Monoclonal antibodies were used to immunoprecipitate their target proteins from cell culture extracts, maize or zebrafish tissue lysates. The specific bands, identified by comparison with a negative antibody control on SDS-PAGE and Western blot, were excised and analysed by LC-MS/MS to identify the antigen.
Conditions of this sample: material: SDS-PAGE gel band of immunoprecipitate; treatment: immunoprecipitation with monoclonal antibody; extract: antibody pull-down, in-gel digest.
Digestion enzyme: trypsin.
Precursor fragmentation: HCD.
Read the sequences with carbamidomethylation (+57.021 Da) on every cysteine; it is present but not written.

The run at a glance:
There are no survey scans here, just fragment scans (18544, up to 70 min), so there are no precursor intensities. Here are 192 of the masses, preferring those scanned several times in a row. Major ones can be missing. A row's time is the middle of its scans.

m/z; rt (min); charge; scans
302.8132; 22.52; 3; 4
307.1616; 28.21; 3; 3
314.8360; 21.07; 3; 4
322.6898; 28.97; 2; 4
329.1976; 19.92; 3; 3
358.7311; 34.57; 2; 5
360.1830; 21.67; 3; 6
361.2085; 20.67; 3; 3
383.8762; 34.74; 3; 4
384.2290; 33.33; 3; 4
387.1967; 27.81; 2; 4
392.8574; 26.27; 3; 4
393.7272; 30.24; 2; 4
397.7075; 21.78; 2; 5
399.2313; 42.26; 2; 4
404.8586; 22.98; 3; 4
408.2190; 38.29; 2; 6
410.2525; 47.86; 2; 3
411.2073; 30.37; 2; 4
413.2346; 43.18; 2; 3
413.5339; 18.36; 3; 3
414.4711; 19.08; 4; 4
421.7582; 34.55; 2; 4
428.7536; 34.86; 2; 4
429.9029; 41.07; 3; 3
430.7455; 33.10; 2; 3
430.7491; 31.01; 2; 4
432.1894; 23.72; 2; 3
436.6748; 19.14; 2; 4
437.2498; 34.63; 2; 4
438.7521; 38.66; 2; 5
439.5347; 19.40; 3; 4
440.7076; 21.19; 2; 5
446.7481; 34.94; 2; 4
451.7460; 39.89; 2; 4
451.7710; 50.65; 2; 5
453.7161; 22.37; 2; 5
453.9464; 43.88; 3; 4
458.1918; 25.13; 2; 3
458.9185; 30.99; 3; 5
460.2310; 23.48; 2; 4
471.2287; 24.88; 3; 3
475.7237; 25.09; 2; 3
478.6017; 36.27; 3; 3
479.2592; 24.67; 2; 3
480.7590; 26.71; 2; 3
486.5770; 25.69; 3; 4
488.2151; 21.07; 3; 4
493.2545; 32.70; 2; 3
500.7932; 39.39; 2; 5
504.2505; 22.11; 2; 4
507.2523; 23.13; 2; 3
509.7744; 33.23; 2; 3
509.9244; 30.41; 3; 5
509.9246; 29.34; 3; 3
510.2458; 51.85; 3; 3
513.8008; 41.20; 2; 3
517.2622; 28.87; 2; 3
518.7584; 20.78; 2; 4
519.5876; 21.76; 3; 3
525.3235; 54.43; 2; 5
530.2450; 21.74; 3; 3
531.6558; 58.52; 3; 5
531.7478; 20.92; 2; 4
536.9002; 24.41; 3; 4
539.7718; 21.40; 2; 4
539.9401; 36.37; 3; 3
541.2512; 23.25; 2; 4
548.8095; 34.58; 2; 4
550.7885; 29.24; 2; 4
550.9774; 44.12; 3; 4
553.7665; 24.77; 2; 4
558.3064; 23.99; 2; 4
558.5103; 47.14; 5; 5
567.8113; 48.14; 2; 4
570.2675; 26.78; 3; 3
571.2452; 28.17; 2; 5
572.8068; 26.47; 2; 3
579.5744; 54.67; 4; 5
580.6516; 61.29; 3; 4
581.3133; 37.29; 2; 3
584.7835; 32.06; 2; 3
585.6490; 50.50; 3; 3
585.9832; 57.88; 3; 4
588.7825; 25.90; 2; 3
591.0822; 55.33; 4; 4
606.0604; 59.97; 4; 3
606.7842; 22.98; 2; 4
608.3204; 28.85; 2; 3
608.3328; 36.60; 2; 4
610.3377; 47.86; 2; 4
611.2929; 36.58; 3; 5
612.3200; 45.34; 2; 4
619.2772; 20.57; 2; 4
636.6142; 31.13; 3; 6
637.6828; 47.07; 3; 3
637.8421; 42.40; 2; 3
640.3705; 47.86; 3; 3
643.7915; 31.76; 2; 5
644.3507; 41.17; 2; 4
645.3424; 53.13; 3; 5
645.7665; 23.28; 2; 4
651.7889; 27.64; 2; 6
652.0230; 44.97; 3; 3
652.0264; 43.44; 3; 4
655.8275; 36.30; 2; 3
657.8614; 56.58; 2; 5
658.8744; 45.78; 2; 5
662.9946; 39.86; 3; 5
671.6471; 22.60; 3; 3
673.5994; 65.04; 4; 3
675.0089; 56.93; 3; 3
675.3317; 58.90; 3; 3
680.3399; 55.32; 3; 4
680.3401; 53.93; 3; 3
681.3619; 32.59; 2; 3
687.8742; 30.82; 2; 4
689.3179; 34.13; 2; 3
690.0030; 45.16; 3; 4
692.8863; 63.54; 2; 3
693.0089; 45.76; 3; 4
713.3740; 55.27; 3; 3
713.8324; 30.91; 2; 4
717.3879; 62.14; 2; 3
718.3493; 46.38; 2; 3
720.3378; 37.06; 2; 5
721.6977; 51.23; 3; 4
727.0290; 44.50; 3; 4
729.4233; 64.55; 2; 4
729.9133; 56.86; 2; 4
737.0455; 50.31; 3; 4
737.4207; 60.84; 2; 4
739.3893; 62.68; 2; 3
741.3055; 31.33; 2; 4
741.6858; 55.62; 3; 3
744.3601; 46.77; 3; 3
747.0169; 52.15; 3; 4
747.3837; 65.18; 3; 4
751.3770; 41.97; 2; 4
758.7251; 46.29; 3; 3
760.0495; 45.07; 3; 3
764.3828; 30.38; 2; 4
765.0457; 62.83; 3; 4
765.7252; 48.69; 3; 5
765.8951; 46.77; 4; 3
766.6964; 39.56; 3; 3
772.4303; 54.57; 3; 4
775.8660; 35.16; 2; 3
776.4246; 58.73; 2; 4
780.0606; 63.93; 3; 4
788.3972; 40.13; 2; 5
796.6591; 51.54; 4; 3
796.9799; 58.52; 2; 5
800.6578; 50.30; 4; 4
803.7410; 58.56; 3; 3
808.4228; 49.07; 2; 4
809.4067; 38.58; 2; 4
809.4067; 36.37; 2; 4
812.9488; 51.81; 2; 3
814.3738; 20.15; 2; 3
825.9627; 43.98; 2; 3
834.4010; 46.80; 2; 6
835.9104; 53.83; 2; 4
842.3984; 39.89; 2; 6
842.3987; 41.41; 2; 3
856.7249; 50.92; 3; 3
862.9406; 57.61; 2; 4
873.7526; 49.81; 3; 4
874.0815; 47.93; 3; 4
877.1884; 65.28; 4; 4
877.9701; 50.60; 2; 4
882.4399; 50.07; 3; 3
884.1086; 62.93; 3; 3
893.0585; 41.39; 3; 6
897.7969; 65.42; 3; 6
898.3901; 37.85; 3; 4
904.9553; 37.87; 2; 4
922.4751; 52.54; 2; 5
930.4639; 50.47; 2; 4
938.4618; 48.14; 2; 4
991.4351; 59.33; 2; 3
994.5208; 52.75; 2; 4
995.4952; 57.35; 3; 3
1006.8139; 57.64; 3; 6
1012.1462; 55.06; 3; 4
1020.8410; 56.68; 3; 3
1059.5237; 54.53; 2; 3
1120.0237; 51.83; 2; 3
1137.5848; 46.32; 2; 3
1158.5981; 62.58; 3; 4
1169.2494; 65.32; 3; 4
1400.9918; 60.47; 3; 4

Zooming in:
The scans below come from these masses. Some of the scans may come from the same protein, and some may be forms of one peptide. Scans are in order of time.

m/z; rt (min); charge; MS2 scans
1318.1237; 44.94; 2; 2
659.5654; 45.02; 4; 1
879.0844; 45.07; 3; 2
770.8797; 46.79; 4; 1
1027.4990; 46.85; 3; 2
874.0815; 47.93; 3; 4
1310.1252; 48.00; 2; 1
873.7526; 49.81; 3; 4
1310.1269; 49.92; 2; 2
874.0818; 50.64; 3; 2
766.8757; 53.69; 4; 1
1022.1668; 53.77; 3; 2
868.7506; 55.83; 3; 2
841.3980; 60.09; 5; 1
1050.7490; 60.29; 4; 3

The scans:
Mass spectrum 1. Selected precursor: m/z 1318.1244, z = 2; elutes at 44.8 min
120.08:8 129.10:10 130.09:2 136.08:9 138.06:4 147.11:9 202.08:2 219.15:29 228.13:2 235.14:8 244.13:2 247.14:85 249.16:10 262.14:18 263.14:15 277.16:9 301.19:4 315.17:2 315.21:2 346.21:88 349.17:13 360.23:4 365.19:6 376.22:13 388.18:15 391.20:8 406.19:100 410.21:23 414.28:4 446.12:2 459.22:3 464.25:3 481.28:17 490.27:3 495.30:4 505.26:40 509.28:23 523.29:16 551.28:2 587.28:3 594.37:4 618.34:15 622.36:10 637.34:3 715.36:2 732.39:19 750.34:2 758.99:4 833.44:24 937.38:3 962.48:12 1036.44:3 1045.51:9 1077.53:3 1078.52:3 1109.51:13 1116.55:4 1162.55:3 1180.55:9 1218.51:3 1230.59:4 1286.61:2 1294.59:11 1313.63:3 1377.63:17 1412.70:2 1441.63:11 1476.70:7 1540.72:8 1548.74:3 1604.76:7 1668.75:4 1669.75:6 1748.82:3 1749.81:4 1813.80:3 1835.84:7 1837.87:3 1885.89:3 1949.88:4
Identified fragments:
120.08  F immonium
129.10  y1-H2O
130.09  y1-NH3
136.08  Y immonium
147.11  y1
202.08  NS internal
219.15  a2
228.13  IN internal
235.14  VY-CO internal
244.13  y2-H2O
247.14  b2
249.16  YI-CO internal
262.14  y2
263.14  VY internal
277.16  YI internal
315.17  INS internal
346.21  b3
349.17  y3
376.22  VYI internal
388.18  y4-H2O
391.20  YIN internal
406.19  y4
410.21  FVY internal
481.28  a4
490.27  VYIN internal
505.26  y5
509.28  b4
523.29  FVYI internal
594.37  a5
618.34  y6
622.36  b5
715.36  y7-NH3
732.39  y7
833.44  y8
962.48  y9
1045.51  y10-CH4SO
1077.53  b11-H2O
1078.52  b11-NH3
1109.51  y10
1116.55  y11-CH4SO
1162.55  y11-H2O
1180.55  y11
1230.59  y12-CH4SO
1294.59  y12
1377.63  y13-CH4SO
1441.63  y13
1476.70  y14-CH4SO
1604.76  y16-CH4SO
1668.75  y16
1669.75  y16 iso1
1748.82  y18-CH4SO
1749.81  y18-CH4SO iso1
1835.84  y19-CH4SO
1949.88  y20-CH4SO
Proposed sequence: VFVYINSGSGAVM(+15.99)NAM(+15.99)ETNLVGSDK
Probability correct: 0.99
Other possibilities: none found

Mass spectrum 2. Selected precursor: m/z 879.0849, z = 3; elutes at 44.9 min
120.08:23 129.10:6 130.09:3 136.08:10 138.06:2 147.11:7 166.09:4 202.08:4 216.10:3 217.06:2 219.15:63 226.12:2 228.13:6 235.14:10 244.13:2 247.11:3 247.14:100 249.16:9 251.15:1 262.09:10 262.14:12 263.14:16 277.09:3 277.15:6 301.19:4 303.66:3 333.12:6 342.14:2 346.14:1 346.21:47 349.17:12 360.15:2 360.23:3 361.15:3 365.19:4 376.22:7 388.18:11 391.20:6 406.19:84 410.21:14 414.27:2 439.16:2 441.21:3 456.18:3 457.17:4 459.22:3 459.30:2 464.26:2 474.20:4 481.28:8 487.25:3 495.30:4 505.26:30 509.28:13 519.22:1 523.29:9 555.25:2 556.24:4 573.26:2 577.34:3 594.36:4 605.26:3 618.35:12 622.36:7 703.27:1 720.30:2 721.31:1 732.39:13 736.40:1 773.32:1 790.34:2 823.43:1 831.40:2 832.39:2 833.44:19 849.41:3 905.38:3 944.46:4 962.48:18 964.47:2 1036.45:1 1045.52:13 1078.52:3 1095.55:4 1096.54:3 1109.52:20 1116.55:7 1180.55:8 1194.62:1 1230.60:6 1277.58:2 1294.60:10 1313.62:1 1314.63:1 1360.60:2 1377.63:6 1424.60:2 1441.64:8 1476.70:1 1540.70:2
The same neutral mass as scan 1, at another charge and at about the same time. Shared peaks include scan 1's y6, y7, y8, y9, y10, y11, y12 and y13.
Identified fragments:
120.08  F immonium
129.10  y1-H2O
130.09  y1-NH3
136.08  Y immonium
147.11  y1
166.09  y3-H2O 2+
202.08  NS internal
216.10  TN internal
219.15  a2
228.13  IN internal
235.14  VY-CO internal
244.13  y2-H2O
247.11  VM(+15.99) internal
247.14  b2
249.16  YI-CO internal
262.09  M(+15.99)N internal
262.14  y2
263.14  VY internal
277.09  M(+15.99)E internal
277.15  YI internal
333.12  M(+15.99)NA internal
346.14  NSGS internal
346.21  b3
349.17  y3
361.15  VM(+15.99)N internal
376.22  VYI internal
388.18  y4-H2O
391.20  YIN internal
406.19  y4
410.21  FVY internal
481.28  a4
487.25  y5-H2O
505.26  y5
509.28  b4
523.29  FVYI internal
594.36  a5
618.35  y6
622.36  b5
721.31  y13 2+
732.39  y7
736.40  b6
823.43  b7
833.44  y8
944.46  y9-H2O
962.48  y9
1045.52  y10-CH4SO
1078.52  b11-NH3
1095.55  b11
1109.52  y10
1116.55  y11-CH4SO
1180.55  y11
1194.62  b12
1230.60  y12-CH4SO
1277.58  y12-NH3
1294.60  y12
1377.63  y13-CH4SO
1424.60  y13-NH3
1441.64  y13
1476.70  y14-CH4SO
1540.70  y14
Proposed sequence: VFVYINSGSGAVM(+15.99)NAM(+15.99)ETNLVGSDK
Probability correct: 0.99
Other possibilities: none found

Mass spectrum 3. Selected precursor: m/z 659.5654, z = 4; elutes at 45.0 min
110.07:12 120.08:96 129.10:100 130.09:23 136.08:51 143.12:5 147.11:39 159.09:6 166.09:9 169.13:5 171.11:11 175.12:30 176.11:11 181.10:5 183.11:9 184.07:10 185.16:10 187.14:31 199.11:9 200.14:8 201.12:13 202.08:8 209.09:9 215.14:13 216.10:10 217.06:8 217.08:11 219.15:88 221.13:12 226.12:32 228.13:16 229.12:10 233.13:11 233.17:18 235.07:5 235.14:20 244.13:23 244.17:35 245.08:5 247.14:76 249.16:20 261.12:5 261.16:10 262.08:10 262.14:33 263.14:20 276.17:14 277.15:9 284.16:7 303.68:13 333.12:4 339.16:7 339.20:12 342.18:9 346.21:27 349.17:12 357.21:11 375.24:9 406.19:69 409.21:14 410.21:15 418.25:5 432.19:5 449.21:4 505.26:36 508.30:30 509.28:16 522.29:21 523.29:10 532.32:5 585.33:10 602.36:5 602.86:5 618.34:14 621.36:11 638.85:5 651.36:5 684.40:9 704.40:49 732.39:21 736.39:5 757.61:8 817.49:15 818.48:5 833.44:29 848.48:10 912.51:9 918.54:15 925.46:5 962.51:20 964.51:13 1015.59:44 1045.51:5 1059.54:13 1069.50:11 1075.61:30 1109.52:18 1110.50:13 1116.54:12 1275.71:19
The same neutral mass as scan 2, at another charge and at about the same time. The peaks in common include that scan's y2, y3, y4, y5, y6, y7, y8 and y10.
Identified fragments:
120.08  F immonium
129.10  y1-H2O
130.09  y1-NH3
136.08  Y immonium
147.11  y1
166.09  y3-H2O 2+
184.07  GSG-H2O internal
202.08  GSG internal
216.10  SGA internal
219.15  a2
228.13  GAV internal
244.13  y2-H2O
247.14  b2
262.14  y2
333.12  M(+15.99)NA internal
346.21  b3
349.17  y3
357.21  LVGS internal
406.19  y4
432.19  AVM(+15.99)N internal
505.26  y5
509.28  b4
523.29  FVYI internal
618.34  y6
732.39  y7
833.44  y8
1045.51  y10-CH4SO
1109.52  y10
Proposed sequence: VFVYINSGSGAVM(+15.99)NAM(+15.99)ETNLVGSDK
Probability correct: 0.99
Other possibilities: none found
Probable second peptide in the scan: FKVDLTPYPTISSINKR (3+, m/z 660.37): y1 175.12, b2 276.17, b3 375.24, y6 704.40, y7 817.49, y8 918.54, b8 964.51, y9 1015.59, b11 1275.71

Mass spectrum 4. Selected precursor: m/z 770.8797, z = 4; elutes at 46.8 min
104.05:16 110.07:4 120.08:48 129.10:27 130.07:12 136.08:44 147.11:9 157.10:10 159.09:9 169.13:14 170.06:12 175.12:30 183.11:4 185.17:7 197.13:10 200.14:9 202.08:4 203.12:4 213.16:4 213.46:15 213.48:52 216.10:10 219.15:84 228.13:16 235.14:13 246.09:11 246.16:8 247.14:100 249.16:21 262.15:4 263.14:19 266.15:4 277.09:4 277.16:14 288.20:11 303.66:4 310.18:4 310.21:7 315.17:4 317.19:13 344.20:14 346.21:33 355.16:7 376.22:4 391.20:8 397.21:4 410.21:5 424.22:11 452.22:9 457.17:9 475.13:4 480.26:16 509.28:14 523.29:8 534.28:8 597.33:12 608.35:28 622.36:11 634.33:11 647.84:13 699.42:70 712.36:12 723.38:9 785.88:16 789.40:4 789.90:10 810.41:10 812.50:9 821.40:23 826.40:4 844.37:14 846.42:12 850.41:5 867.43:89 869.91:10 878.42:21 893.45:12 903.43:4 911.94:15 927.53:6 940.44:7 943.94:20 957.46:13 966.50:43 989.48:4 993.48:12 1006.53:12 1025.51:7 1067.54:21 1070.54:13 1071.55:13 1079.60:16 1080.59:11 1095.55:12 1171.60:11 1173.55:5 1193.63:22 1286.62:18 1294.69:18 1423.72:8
Against scan 1, the neutral mass is about 445.26 Da heavier. Shared peaks include that scan's b2, b3, b4 and b5.
Identified fragments:
104.05  M immonium
120.08  F immonium
129.10  VG-CO internal
136.08  Y immonium
157.10  VG internal
175.12  y1
185.17  LV-CO internal
200.14  IN-CO internal
202.08  NS internal
213.16  LV internal
216.10  TN internal
219.15  a2
228.13  IN internal
235.14  VY-CO internal
246.09  MN internal
246.16  y2
247.14  b2
249.16  YI-CO internal
263.14  VY internal
277.09  M(+15.99)E internal
277.16  YI internal
315.17  INS internal
317.19  y3
346.21  b3
376.22  VYI internal
391.20  YIN internal
410.21  FVY internal
480.26  y4
509.28  b4
523.29  FVYI internal
608.35  y5
622.36  b5
647.84  y12 2+
712.36  y13 2+
723.38  y6
785.88  y14 2+
789.40  y15-CH4SO 2+
810.41  y7
821.40  y15 2+
846.42  y16-CH4SO 2+
850.41  y8-NH3
867.43  y8
869.91  y16-NH3 2+
878.42  y16 2+
911.94  y17-CH4SO 2+
943.94  y17 2+
966.50  y9
993.48  y18 2+
1095.55  b11
1193.63  y11
1286.62  y25 2+
1294.69  y12
1423.72  y13
Proposed sequence: VFVYINSGSGAVMNAM(+15.99)ETNLVGSDKYAAR
Probability correct: 0.90
Other possibilities: none found

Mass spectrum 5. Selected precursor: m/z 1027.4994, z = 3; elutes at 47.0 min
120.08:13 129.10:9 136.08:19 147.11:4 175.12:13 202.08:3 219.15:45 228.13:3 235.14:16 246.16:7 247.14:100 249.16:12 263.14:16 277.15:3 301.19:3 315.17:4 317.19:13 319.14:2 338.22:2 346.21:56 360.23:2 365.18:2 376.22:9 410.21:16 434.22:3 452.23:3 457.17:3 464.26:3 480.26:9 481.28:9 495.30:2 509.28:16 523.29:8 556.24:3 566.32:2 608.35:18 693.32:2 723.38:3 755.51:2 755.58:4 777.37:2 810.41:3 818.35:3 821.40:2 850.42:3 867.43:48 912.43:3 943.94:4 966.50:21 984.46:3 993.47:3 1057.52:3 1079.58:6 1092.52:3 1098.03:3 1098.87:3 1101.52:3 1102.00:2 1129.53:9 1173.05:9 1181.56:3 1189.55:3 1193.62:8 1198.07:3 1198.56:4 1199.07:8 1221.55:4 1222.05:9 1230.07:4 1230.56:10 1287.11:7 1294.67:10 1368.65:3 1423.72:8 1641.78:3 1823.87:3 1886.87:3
The same neutral mass as scan 4, at another charge and at about the same time. Recurring here: that scan's y8, y9, y11, y12, y13, y15 2+, y17 2+ and y18 2+.
Identified fragments:
120.08  F immonium
136.08  Y immonium
175.12  y1
202.08  NS internal
219.15  a2
228.13  IN internal
235.14  VY-CO internal
246.16  y2
247.14  b2
249.16  YI-CO internal
263.14  VY internal
277.15  YI internal
315.17  INS internal
317.19  y3
346.21  b3
376.22  VYI internal
410.21  FVY internal
434.22  y8 2+
480.26  y4
481.28  a4
509.28  b4
523.29  FVYI internal
608.35  y5
723.38  y6
777.37  y14-NH3 2+
810.41  y7
821.40  y15 2+
867.43  y8
912.43  y26 3+
943.94  y17 2+
966.50  y9
984.46  y18-H2O 2+
993.47  y18 2+
1079.58  y10
1129.53  y22 2+
1173.05  y23 2+
1193.62  y11
1198.07  y24-CH4SO 2+
1198.56  y24-CH4SO 2+ iso1
1199.07  y24-CH4SO 2+ iso2
1221.55  y24-NH3 2+
1222.05  y24-NH3 2+ iso1
1230.07  y24 2+
1230.56  y24 2+ iso1
1294.67  y12
1423.72  y13
1641.78  y15
1823.87  b18-CH4SO
1886.87  y17
Proposed sequence: VFVYINSGSGAVMNAM(+15.99)ETNLVGSDKYAAR
Probability correct: 0.98
Other possibilities: none found

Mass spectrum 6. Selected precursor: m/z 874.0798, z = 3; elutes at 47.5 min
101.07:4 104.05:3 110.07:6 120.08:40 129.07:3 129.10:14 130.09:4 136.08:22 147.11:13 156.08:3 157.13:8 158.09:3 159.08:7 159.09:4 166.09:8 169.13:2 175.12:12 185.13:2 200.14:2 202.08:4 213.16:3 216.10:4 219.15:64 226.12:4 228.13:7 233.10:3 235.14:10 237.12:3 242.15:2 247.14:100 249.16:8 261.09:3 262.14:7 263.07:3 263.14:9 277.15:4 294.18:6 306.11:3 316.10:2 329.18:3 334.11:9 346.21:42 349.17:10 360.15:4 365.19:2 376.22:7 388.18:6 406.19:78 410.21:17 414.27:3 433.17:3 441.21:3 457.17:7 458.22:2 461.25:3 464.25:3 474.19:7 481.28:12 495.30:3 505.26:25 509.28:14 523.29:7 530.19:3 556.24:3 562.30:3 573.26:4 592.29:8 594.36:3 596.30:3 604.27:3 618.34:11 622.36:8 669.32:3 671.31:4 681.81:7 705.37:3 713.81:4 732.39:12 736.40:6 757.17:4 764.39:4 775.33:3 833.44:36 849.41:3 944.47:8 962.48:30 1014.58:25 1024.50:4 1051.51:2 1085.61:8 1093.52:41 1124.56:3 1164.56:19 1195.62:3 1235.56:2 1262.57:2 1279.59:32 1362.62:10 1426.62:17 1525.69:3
Against scan 3, the neutral mass is about 15.01 Da lighter. Shared peaks include that scan's y1, y2, y3, y4, y5, y6, y7 and y8.
Identified fragments:
101.07  GA-CO internal
104.05  M immonium
120.08  F immonium
129.07  GA internal
129.10  y1-H2O
130.09  y1-NH3
136.08  Y immonium
147.11  y1
166.09  y3-H2O 2+
200.14  IN-CO internal
202.08  NS internal
213.16  LV internal
216.10  TN internal
219.15  a2
228.13  IN internal
233.10  ME-CO internal
235.14  VY-CO internal
247.14  b2
249.16  YI-CO internal
261.09  ME internal
262.14  y2
263.07  M(+15.99)N(+0.98) internal
263.14  VY internal
277.15  YI internal
329.18  TNL internal
334.11  M(+15.99)N(+0.98)A internal
346.21  b3
349.17  y3
376.22  VYI internal
388.18  y4-H2O
406.19  y4
410.21  FVY internal
433.17  AVM(+15.99)N(+0.98) internal
458.22  ETNL internal
481.28  a4
505.26  y5
509.28  b4
523.29  FVYI internal
594.36  a5
618.34  y6
622.36  b5
681.81  y13-CH4SO 2+
713.81  y13 2+
732.39  y7
736.40  b6
833.44  y8
944.47  y9-H2O
962.48  y9
1024.50  b10
1093.52  y10
1164.56  y11
1279.59  y12
1362.62  y13-CH4SO
1426.62  y13
1525.69  y14
Proposed sequence: VFVYINSGSGAVM(+15.99)N(+0.98)AMETNLVGSDK
Probability correct: 0.99
Other possibilities: none found

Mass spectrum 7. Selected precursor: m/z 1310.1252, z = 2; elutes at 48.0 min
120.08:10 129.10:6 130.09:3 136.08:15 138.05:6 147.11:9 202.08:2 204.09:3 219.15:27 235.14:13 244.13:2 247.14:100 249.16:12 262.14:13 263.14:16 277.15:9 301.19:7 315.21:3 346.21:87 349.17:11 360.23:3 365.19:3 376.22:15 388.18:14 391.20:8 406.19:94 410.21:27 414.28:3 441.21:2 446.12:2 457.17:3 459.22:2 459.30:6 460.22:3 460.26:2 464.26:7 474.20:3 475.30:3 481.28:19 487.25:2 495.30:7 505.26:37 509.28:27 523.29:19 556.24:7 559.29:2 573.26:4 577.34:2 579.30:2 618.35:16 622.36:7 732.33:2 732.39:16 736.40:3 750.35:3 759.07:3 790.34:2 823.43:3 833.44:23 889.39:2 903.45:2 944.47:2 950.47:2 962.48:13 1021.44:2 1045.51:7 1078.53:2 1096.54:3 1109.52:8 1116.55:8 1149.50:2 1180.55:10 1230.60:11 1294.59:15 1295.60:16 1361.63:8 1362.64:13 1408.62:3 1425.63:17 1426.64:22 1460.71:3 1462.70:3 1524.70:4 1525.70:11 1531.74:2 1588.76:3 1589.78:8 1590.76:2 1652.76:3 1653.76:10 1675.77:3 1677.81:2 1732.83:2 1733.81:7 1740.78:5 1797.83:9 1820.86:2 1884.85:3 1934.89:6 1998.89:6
Compared with scan 3, the neutral mass is about 16.00 Da lighter. The peaks in common include scan 3's y2, y3, y4, y5, y6, y7, y8 and y10.
Identified fragments:
120.08  F immonium
129.10  y1-H2O
130.09  y1-NH3
136.08  Y immonium
147.11  y1
202.08  NS internal
219.15  a2
235.14  VY-CO internal
244.13  y2-H2O
247.14  b2
249.16  YI-CO internal
262.14  y2
263.14  VY internal
277.15  YI internal
346.21  b3
349.17  y3
376.22  VYI internal
388.18  y4-H2O
391.20  YIN internal
406.19  y4
410.21  FVY internal
481.28  a4
487.25  y5-H2O
505.26  y5
509.28  b4
523.29  FVYI internal
618.35  y6
622.36  b5
732.39  y7
736.40  b6
823.43  b7
833.44  y8
944.47  y9-H2O
950.47  b9-NH3
962.48  y9
1045.51  y10-CH4SO
1109.52  y10
1116.55  y11-CH4SO
1180.55  y11
1230.60  y12-CH4SO
1294.59  y12
1295.60  y12 iso1
1361.63  y13-CH4SO
1362.64  y13-CH4SO iso1
1408.62  y13-NH3
1425.63  y13
1426.64  y13 iso1
1460.71  y14-CH4SO
1524.70  y14
1531.74  y15-CH4SO
1588.76  y16-CH4SO
1652.76  y16
1732.83  y18-CH4SO
Proposed sequence: VFVYINSGSGAVMNAM(+15.99)ETNLVGSDK
Probability correct: 0.99
Other possibilities: none found

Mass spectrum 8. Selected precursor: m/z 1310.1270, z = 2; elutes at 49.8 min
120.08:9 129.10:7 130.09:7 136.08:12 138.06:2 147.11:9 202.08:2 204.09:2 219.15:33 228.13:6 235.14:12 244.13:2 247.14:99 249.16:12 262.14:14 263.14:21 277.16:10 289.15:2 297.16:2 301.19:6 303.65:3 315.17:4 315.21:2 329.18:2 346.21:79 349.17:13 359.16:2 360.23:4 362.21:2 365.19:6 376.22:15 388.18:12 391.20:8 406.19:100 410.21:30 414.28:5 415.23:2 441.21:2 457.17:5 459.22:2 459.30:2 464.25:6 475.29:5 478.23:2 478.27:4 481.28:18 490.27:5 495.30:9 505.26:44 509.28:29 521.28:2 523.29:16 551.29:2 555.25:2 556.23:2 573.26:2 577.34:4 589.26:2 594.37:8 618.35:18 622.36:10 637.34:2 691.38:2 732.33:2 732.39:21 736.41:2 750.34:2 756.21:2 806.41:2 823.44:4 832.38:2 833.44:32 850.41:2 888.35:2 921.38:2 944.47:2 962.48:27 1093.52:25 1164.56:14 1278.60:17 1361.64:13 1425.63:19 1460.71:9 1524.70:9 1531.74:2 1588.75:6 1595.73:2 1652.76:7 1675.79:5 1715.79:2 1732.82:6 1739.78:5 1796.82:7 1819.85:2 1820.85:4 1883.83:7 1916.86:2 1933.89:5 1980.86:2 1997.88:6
Same precursor as scan 7, but 2 min later. A modification may sit on another residue here, which would move the fragments between the two sites. Shared peaks include scan 7's y5, y6, y7, y8, y9, y13, y14 and y16.
Identified fragments:
120.08  F immonium
129.10  y1-H2O
130.09  y1-NH3
136.08  Y immonium
147.11  y1
202.08  NS internal
219.15  a2
228.13  IN internal
235.14  VY-CO internal
244.13  y2-H2O
247.14  b2
249.16  YI-CO internal
262.14  y2
263.14  VY internal
277.16  YI internal
297.16  INS-H2O internal
315.17  INS internal
329.18  TNL internal
346.21  b3
349.17  y3
359.16  VGSD internal
376.22  VYI internal
388.18  y4-H2O
391.20  YIN internal
406.19  y4
410.21  FVY internal
478.23  YINS internal
481.28  a4
490.27  VYIN internal
505.26  y5
509.28  b4
523.29  FVYI internal
594.37  a5
618.35  y6
622.36  b5
732.39  y7
736.41  b6
806.41  b7-NH3
823.44  b7
833.44  y8
944.47  y9-H2O
962.48  y9
1093.52  y10
1164.56  y11
1278.60  y12
1361.64  y13-CH4SO
1425.63  y13
1460.71  y14-CH4SO
1524.70  y14
1531.74  y15-CH4SO
1595.73  y15
1652.76  y16
1675.79  y17-CH4SO
1732.82  y18-CH4SO
1796.82  y18
1819.85  y19-CH4SO
1820.85  y19-CH4SO iso1
1933.89  y20-CH4SO
1980.86  y20-NH3
1997.88  y20
Proposed sequence: VFVYINSGSGAVM(+15.99)NAMETNLVGSDK
Probability correct: 0.99
Other possibilities: none found

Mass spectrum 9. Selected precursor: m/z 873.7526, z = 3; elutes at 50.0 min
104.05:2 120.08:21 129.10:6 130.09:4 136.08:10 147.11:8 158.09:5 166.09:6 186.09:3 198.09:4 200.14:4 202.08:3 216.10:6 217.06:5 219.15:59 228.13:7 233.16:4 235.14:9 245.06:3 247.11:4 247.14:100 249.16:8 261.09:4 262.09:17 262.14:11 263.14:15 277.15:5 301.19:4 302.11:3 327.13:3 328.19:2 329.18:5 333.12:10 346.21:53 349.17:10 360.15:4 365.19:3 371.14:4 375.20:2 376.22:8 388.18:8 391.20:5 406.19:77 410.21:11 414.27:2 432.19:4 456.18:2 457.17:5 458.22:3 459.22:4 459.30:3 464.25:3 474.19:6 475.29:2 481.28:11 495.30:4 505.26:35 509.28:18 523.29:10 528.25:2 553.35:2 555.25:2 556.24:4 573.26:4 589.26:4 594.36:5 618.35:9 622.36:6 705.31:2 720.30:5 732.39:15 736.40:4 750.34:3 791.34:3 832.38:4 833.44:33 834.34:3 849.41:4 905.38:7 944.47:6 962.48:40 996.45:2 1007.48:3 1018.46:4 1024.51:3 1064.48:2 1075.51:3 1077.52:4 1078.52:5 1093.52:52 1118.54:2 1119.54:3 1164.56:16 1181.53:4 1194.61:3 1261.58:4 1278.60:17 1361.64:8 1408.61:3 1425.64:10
The same neutral mass as scan 7, at another charge, but 2 min later. A modification may sit on another residue here, which would move the fragments between the two sites. Recurring here: that scan's y3, y4, y5, y6, y7, y8, y9 and y13.
Identified fragments:
104.05  M immonium
120.08  F immonium
129.10  y1-H2O
130.09  y1-NH3
136.08  Y immonium
147.11  y1
158.09  NA-CO internal
166.09  y3-H2O 2+
186.09  NA internal
198.09  TN-H2O internal
200.14  IN-CO internal
202.08  NS internal
216.10  TN internal
219.15  a2
228.13  IN internal
235.14  VY-CO internal
247.11  VM(+15.99) internal
247.14  b2
249.16  YI-CO internal
261.09  ME internal
262.09  M(+15.99)N internal
262.14  y2
263.14  VY internal
277.15  YI internal
329.18  TNL internal
333.12  M(+15.99)NA internal
346.21  b3
349.17  y3
376.22  VYI internal
388.18  y4-H2O
391.20  YIN internal
406.19  y4
410.21  FVY internal
432.19  AVM(+15.99)N internal
458.22  ETNL internal
481.28  a4
505.26  y5
509.28  b4
523.29  FVYI internal
594.36  a5
618.35  y6
622.36  b5
732.39  y7
736.40  b6
833.44  y8
944.47  y9-H2O
962.48  y9
1007.48  b10-NH3
1024.51  b10
1075.51  y10-H2O
1078.52  b11-NH3
1093.52  y10
1164.56  y11
1194.61  b12
1261.58  y12-NH3
1278.60  y12
1361.64  y13-CH4SO
1408.61  y13-NH3
1425.64  y13
Proposed sequence: VFVYINSGSGAVM(+15.99)NAMETNLVGSDK
Probability correct: 0.99
Other possibilities: none found

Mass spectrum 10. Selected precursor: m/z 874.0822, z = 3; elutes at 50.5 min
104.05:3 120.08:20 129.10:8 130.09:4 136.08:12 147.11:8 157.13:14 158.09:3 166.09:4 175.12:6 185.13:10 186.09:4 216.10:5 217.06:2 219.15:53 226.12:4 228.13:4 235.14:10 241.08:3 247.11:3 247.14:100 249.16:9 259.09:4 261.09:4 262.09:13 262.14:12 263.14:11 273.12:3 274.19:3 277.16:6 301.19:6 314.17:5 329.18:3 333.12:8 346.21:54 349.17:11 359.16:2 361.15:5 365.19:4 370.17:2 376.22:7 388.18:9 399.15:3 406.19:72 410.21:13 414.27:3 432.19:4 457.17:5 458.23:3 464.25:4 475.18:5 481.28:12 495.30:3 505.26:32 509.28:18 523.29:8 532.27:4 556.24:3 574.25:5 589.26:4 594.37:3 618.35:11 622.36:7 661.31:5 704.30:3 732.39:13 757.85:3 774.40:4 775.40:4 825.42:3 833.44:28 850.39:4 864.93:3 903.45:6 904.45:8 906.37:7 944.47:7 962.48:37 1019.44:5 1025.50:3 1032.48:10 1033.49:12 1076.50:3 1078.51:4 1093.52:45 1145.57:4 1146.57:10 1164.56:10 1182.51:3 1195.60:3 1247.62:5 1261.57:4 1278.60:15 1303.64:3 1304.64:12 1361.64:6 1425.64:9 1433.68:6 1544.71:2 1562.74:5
Same precursor as scan 6, but 3 min later. A modification may sit on another residue here, which would move the fragments between the two sites. The peaks in common include scan 6's y4, y5, y6, y7, y8, y9, y10 and y11.
Identified fragments:
104.05  M immonium
120.08  F immonium
129.10  y1-H2O
130.09  y1-NH3
136.08  Y immonium
147.11  y1
158.09  NA-CO internal
166.09  y3-H2O 2+
186.09  NA internal
216.10  TN internal
219.15  a2
228.13  NL internal
235.14  VY-CO internal
247.11  VM(+15.99) internal
247.14  b2
249.16  YI-CO internal
261.09  ME internal
262.09  M(+15.99)N internal
262.14  y2
263.14  VY internal
273.12  GSGA internal
277.16  YI internal
329.18  TNL internal
333.12  M(+15.99)NA internal
346.21  b3
349.17  y3
359.16  VGSD internal
361.15  VM(+15.99)N internal
376.22  VYI internal
388.18  y4-H2O
406.19  y4
410.21  FVY internal
432.19  AVM(+15.99)N internal
458.23  ETNL internal
481.28  a4
505.26  y5
509.28  b4
523.29  FVYI internal
594.37  a5
618.35  y6
622.36  b5
732.39  y7
833.44  y8
944.47  y9-H2O
962.48  y9
1025.50  b10
1076.50  y10-NH3
1093.52  y10
1164.56  y11
1195.60  b12
1261.57  y12-NH3
1278.60  y12
1361.64  y13-CH4SO
1425.64  y13
Proposed sequence: VFVYIN(+0.98)SGSGAVM(+15.99)NAMETNLVGSDK
Probability correct: 0.90
Other possibilities: none found

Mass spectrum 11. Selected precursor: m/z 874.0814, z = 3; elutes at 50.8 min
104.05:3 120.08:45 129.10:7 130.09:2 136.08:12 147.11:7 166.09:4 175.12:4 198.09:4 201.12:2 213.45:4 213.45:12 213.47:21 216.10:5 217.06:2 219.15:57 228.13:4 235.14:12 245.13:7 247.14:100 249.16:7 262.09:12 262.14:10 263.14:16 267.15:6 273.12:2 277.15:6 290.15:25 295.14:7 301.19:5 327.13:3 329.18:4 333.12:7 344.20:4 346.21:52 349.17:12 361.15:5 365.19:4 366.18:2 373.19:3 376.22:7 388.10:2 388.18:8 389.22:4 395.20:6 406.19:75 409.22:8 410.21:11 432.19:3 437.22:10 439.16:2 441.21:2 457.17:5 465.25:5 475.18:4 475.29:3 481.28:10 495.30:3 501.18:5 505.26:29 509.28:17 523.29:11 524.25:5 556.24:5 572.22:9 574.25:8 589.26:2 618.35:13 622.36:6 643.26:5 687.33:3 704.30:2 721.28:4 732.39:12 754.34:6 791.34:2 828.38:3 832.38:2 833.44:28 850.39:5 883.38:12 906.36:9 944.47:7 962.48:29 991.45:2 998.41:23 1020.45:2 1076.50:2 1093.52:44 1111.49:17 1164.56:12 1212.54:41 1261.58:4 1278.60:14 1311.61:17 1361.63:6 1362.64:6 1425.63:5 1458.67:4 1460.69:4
The same precursor as scan 10 and at about the same time. The peaks in common include that scan's y6, y7, y8, y9, y10, y11, y12 and y13.
Identified fragments:
104.05  M immonium
120.08  F immonium
129.10  y1-H2O
130.09  y1-NH3
136.08  Y immonium
147.11  y1
166.09  y3-H2O 2+
198.09  TN-H2O internal
216.10  TN internal
219.15  a2
228.13  NL internal
235.14  VY-CO internal
247.14  b2
249.16  YI-CO internal
262.09  M(+15.99)N internal
262.14  y2
263.14  VY internal
273.12  GSGA internal
277.15  YI internal
329.18  TNL internal
333.12  M(+15.99)NA internal
346.21  b3
349.17  y3
361.15  VM(+15.99)N internal
376.22  VYI internal
388.18  y4-H2O
406.19  y4
410.21  FVY internal
432.19  AVM(+15.99)N internal
481.28  a4
505.26  y5
509.28  b4
523.29  FVYI internal
618.35  y6
622.36  b5
732.39  y7
754.34  y14-NH3 2+
833.44  y8
944.47  y9-H2O
962.48  y9
1076.50  y10-NH3
1093.52  y10
1164.56  y11
1261.58  y12-NH3
1278.60  y12
1361.63  y13-CH4SO
1362.64  y13-CH4SO iso1
1425.63  y13
Proposed sequence: VFVYIN(+0.98)SGSGAVM(+15.99)NAMETNLVGSDK
Probability correct: 0.85
Other possibilities: something else, probability 0.15

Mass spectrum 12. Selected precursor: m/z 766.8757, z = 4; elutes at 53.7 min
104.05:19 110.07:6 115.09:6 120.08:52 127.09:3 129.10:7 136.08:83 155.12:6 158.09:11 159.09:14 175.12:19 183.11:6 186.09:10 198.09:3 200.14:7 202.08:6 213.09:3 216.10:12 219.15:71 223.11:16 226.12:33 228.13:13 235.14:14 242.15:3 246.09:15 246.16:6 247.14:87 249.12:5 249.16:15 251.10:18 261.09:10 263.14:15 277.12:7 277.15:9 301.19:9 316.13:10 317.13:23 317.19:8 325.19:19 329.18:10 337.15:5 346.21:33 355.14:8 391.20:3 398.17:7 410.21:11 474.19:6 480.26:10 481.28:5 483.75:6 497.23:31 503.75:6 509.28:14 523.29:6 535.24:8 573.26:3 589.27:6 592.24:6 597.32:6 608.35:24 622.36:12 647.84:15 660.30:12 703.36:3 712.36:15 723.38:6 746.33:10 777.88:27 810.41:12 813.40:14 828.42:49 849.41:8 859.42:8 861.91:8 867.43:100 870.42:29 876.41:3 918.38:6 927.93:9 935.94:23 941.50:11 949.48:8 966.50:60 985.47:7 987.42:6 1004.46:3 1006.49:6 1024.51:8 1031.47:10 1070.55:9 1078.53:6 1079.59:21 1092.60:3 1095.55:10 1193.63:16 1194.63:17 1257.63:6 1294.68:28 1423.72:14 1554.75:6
Relative to scan 5, this peptide measures about 16.00 Da lighter. The peaks in common include that scan's y6, y7, y8, y9, y10, y11, y12 and y13. Moved by the same mass, divided by the ion's charge: scan 5's y15 2+ to 813.40, y17 2+ to 935.94, y18 2+ to 985.47.
Identified fragments:
104.05  M immonium
120.08  F immonium
136.08  Y immonium
158.09  y1-NH3
175.12  y1
186.09  NA internal
198.09  TN-H2O internal
200.14  IN-CO internal
202.08  NS internal
216.10  TN internal
219.15  a2
228.13  IN internal
235.14  VY-CO internal
246.09  MN internal
246.16  y2
247.14  b2
249.16  YI-CO internal
261.09  ME internal
263.14  VY internal
277.15  YI internal
317.13  MNA internal
317.19  y3
329.18  TNL internal
346.21  b3
391.20  YIN internal
410.21  FVY internal
480.26  y4
481.28  a4
483.75  y9 2+
509.28  b4
523.29  FVYI internal
597.32  y11 2+
608.35  y5
622.36  b5
647.84  y12 2+
703.36  y13-H2O 2+
712.36  y13 2+
723.38  y6
777.88  y14 2+
810.41  y7
813.40  y15 2+
849.41  y8-H2O
861.91  y16-NH3 2+
867.43  y8
870.42  y16 2+
935.94  y17 2+
949.48  b9-H2O
966.50  y9
985.47  y18 2+
1006.49  b10-H2O
1024.51  b10
1078.53  b11-NH3
1079.59  y10
1095.55  b11
1193.63  y11
1194.63  y11 iso1
1294.68  y12
1423.72  y13
1554.75  y14
Proposed sequence: VFVYINSGSGAVMNAMETNLVGSDKYAAR
Probability correct: 0.99
Other possibilities: none found

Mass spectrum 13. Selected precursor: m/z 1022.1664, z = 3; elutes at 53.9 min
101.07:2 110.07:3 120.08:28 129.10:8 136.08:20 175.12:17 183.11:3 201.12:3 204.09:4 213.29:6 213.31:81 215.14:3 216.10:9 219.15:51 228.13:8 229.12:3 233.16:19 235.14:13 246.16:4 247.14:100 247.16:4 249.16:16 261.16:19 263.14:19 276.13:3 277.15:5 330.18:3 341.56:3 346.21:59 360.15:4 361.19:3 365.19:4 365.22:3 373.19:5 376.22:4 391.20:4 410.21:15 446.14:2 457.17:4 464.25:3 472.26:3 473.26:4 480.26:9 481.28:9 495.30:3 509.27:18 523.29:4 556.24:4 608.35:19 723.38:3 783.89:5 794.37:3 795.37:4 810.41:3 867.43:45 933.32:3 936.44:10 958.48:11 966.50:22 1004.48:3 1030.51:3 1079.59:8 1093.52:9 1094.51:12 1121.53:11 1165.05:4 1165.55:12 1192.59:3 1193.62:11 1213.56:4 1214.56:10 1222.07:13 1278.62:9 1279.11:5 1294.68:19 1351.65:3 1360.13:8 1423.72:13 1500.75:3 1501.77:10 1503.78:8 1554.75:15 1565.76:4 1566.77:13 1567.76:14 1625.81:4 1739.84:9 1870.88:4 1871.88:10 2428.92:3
Same neutral mass as scan 12, at another charge and at about the same time. Recurring here: scan 12's y7, y8, y9, y10, y11, y12, y13 and y14.
Identified fragments:
120.08  F immonium
136.08  Y immonium
175.12  y1
216.10  TN internal
219.15  a2
228.13  IN internal
235.14  VY-CO internal
246.16  y2
247.14  b2
249.16  YI-CO internal
263.14  VY internal
277.15  YI internal
346.21  b3
376.22  VYI internal
391.20  YIN internal
410.21  FVY internal
480.26  y4
481.28  a4
509.27  b4
523.29  FVYI internal
608.35  y5
723.38  y6
810.41  y7
867.43  y8
966.50  y9
1079.59  y10
1121.53  y22 2+
1165.05  y23 2+
1193.62  y11
1213.56  y24-NH3 2+
1222.07  y24 2+
1278.62  y25 2+
1294.68  y12
1423.72  y13
1554.75  y14
1625.81  y15
1739.84  y16
1870.88  y17
1871.88  b18
Proposed sequence: VFVYINSGSGAVMNAMETNLVGSDKYAAR
Probability correct: 0.99
Other possibilities: none found

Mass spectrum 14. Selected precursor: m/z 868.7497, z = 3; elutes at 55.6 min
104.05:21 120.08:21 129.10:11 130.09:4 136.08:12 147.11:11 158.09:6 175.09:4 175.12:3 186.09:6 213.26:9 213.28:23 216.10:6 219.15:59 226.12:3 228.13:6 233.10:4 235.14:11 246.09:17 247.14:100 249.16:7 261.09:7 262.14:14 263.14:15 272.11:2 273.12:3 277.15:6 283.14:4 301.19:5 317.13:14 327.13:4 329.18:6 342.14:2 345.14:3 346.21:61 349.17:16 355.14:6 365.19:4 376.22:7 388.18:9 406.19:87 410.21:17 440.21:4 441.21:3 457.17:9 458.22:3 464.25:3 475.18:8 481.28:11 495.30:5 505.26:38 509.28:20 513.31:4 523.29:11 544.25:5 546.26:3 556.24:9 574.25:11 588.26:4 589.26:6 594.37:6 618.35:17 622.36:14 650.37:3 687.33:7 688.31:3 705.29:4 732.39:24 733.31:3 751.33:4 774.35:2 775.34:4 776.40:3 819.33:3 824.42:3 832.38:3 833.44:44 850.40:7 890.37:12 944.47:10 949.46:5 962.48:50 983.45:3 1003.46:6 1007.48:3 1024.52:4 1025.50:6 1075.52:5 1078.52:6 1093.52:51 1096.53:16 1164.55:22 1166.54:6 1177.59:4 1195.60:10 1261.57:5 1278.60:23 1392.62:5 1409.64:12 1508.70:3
Relative to scan 6, the neutral mass is about 15.99 Da lighter. Shared peaks include that scan's y4, y5, y6, y7, y8, y9, y10 and y11.
Identified fragments:
104.05  M immonium
120.08  F immonium
129.10  y1-H2O
130.09  y1-NH3
136.08  Y immonium
147.11  y1
158.09  NA-CO internal
175.09  y3 2+
186.09  NA internal
216.10  TN internal
219.15  a2
228.13  NL internal
233.10  ME-CO internal
235.14  VY-CO internal
246.09  MN internal
247.14  b2
249.16  YI-CO internal
261.09  ME internal
262.14  y2
263.14  VY internal
273.12  GSGA internal
277.15  YI internal
317.13  MNA internal
327.13  ETN-H2O internal
329.18  TNL internal
345.14  ETN internal
346.21  b3
349.17  y3
376.22  VYI internal
388.18  y4-H2O
406.19  y4
410.21  FVY internal
458.22  ETNL internal
481.28  a4
505.26  y5
509.28  b4
523.29  FVYI internal
594.37  a5
618.35  y6
622.36  b5
732.39  y7
824.42  b7
833.44  y8
944.47  y9-H2O
962.48  y9
1007.48  b10-H2O
1025.50  b10
1075.52  y10-H2O
1078.52  b11-H2O
1093.52  y10
1096.53  b11
1164.55  y11
1177.59  b12-H2O
1195.60  b12
1261.57  y12-NH3
1278.60  y12
1392.62  y13-NH3
1409.64  y13
1508.70  y14
Proposed sequence: VFVYIN(+0.98)SGSGAVMNAMETNLVGSDK
Probability correct: 0.95
Other possibilities: none found

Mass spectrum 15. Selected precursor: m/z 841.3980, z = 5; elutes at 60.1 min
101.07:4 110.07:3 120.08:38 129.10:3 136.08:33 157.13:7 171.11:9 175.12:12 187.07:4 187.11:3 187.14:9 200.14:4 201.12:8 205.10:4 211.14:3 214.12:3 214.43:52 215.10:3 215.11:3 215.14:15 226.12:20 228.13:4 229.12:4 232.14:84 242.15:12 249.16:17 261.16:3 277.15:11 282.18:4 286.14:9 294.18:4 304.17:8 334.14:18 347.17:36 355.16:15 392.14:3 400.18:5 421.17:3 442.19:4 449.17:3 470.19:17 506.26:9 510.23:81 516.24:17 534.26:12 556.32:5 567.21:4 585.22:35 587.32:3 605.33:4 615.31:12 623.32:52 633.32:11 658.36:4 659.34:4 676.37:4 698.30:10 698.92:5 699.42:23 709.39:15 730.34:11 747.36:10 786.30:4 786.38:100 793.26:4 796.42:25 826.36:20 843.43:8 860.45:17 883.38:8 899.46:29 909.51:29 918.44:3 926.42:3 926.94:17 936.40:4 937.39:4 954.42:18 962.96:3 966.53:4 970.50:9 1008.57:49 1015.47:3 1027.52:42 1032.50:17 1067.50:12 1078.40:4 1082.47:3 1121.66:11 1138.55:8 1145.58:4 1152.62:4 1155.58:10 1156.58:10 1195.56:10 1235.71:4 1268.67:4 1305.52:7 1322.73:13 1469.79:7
Identified fragments:
101.07  Q immonium
120.08  F immonium
136.08  Y immonium
171.11  LG internal
175.12  y1
187.07  GE internal
187.11  DV-CO internal
200.14  NL-CO internal
201.12  SI internal
205.10  b2
214.12  VN internal
215.10  DV internal
215.11  y2-NH3
226.12  PQ internal
228.13  NL internal
229.12  DI internal
232.14  y2
242.15  LQ internal
249.16  IY-CO internal
277.15  IY internal
286.14  LGD internal
334.14  b3
347.17  y3
355.16  PQE internal
392.14  FED internal
400.18  NLGD internal
421.17  b4
449.17  DGFE internal
470.19  PQED internal
506.26  a5
510.23  y4
516.24  b5-H2O
534.26  b5
585.22  PQEDD internal
605.33  a6
615.31  b6-H2O
623.32  y5
633.32  b6
698.30  PQEDDL internal
730.34  b7-NH3
747.36  b7
786.38  y6
843.43  b8-NH3
860.45  b8
899.46  y7
926.94  y16 2+
970.50  y8
1015.47  b10-NH3
1027.52  y9
1032.50  b10
1138.55  y10-NH3
1145.58  b11
1155.58  y10
1156.58  y10 iso1
1268.67  y11
Proposed sequence: FGESIVNLGDIDNDGFEDVAIGAPQEDDLQGAIYIYN(+0.98)GR as its M+2 isotope
Probability correct: 0.90
Other possibilities: none found

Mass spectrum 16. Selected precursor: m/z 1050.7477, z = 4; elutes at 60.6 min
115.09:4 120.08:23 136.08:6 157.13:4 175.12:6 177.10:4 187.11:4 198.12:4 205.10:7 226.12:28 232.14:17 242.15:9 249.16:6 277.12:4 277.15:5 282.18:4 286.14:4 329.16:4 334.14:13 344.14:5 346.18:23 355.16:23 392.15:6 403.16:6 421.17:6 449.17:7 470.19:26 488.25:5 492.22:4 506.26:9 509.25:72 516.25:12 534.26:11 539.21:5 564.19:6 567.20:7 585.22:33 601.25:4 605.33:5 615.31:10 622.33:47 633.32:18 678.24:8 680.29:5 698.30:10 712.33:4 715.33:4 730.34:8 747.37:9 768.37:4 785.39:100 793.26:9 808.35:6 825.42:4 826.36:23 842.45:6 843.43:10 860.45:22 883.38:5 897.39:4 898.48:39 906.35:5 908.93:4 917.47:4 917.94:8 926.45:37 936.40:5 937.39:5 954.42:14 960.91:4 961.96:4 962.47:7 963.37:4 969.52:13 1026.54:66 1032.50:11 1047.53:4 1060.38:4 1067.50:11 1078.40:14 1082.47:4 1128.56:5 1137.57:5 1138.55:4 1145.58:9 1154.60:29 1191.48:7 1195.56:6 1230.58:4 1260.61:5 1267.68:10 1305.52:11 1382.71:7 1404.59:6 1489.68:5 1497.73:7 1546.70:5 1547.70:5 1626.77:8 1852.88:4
Identified fragments:
120.08  F immonium
136.08  Y immonium
175.12  y1
177.10  a2
198.12  PQ-CO internal
205.10  b2
226.12  PQ internal
232.14  y2
242.15  LQ internal
249.16  IY-CO internal
277.12  FE internal
277.15  IY internal
286.14  LGD internal
329.16  y3-NH3
334.14  b3
344.14  DID internal
346.18  y3
355.16  PQE internal
392.15  FED internal
403.16  b4-H2O
421.17  b4
449.17  DGFE internal
470.19  PQED internal
492.22  y4-NH3
506.26  a5
509.25  y4
516.25  b5-H2O
534.26  b5
585.22  PQEDD internal
605.33  a6
615.31  b6-H2O
622.33  y5
633.32  b6
698.30  PQEDDL internal
730.34  b7-NH3
747.37  b7
768.37  y6-NH3
785.39  y6
842.45  b8-H2O
843.43  b8-NH3
860.45  b8
898.48  y7
917.47  b9
917.94  y16-NH3 2+
926.45  y16 2+
961.96  y17 2+
962.47  y17 2+ iso1
969.52  y8
1026.54  y9
1032.50  b10
1128.56  b11-NH3
1137.57  y10-NH3
1145.58  b11
1154.60  y10
1260.61  b12
1267.68  y11
1382.71  y12
1489.68  b14
1497.73  y13
1546.70  b15
1547.70  b15 iso1
1626.77  y14
Proposed sequence: FGESIVNLGDIDNDGFEDVAIGAPQEDDLQGAIYIYNGR
Probability correct: 0.99
Other possibilities: none found

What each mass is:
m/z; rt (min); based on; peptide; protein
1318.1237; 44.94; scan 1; VFVYINSGSGAVM(+15.99)NAM(+15.99)ETNLVGSDK; ITGA4
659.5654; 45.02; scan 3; VFVYINSGSGAVM(+15.99)NAM(+15.99)ETNLVGSDK; ITGA4
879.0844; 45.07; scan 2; VFVYINSGSGAVM(+15.99)NAM(+15.99)ETNLVGSDK; ITGA4
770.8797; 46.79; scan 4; VFVYINSGSGAVMNAM(+15.99)ETNLVGSDKYAAR; ITGA4
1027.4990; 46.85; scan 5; VFVYINSGSGAVMNAM(+15.99)ETNLVGSDKYAAR; ITGA4
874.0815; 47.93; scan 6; VFVYINSGSGAVM(+15.99)N(+0.98)AMETNLVGSDK; ITGA4
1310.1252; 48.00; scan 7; VFVYINSGSGAVMNAM(+15.99)ETNLVGSDK; ITGA4
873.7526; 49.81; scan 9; VFVYINSGSGAVM(+15.99)NAMETNLVGSDK; ITGA4
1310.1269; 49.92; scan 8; VFVYINSGSGAVM(+15.99)NAMETNLVGSDK; ITGA4
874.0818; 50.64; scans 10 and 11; VFVYIN(+0.98)SGSGAVM(+15.99)NAMETNLVGSDK; ITGA4
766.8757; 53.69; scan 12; VFVYINSGSGAVMNAMETNLVGSDKYAAR; ITGA4
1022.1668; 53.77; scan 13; VFVYINSGSGAVMNAMETNLVGSDKYAAR; ITGA4
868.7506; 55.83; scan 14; VFVYIN(+0.98)SGSGAVMNAMETNLVGSDK; ITGA4
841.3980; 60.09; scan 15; FGESIVNLGDIDNDGFEDVAIGAPQEDDLQGAIYIYN(+0.98)GR as its M+2 isotope; ITGA4
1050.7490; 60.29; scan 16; FGESIVNLGDIDNDGFEDVAIGAPQEDDLQGAIYIYNGR; ITGA4

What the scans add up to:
- Scans 1, 2, 3, 4, 5, 6, 7, 8, 9, 10, 11, 12, 13, 14, 15 and 16: 3 peptides of Integrin alpha-4 (ITGA4, P13612, Homo sapiens). These scans cover residues 339-406 of its 1032 residues.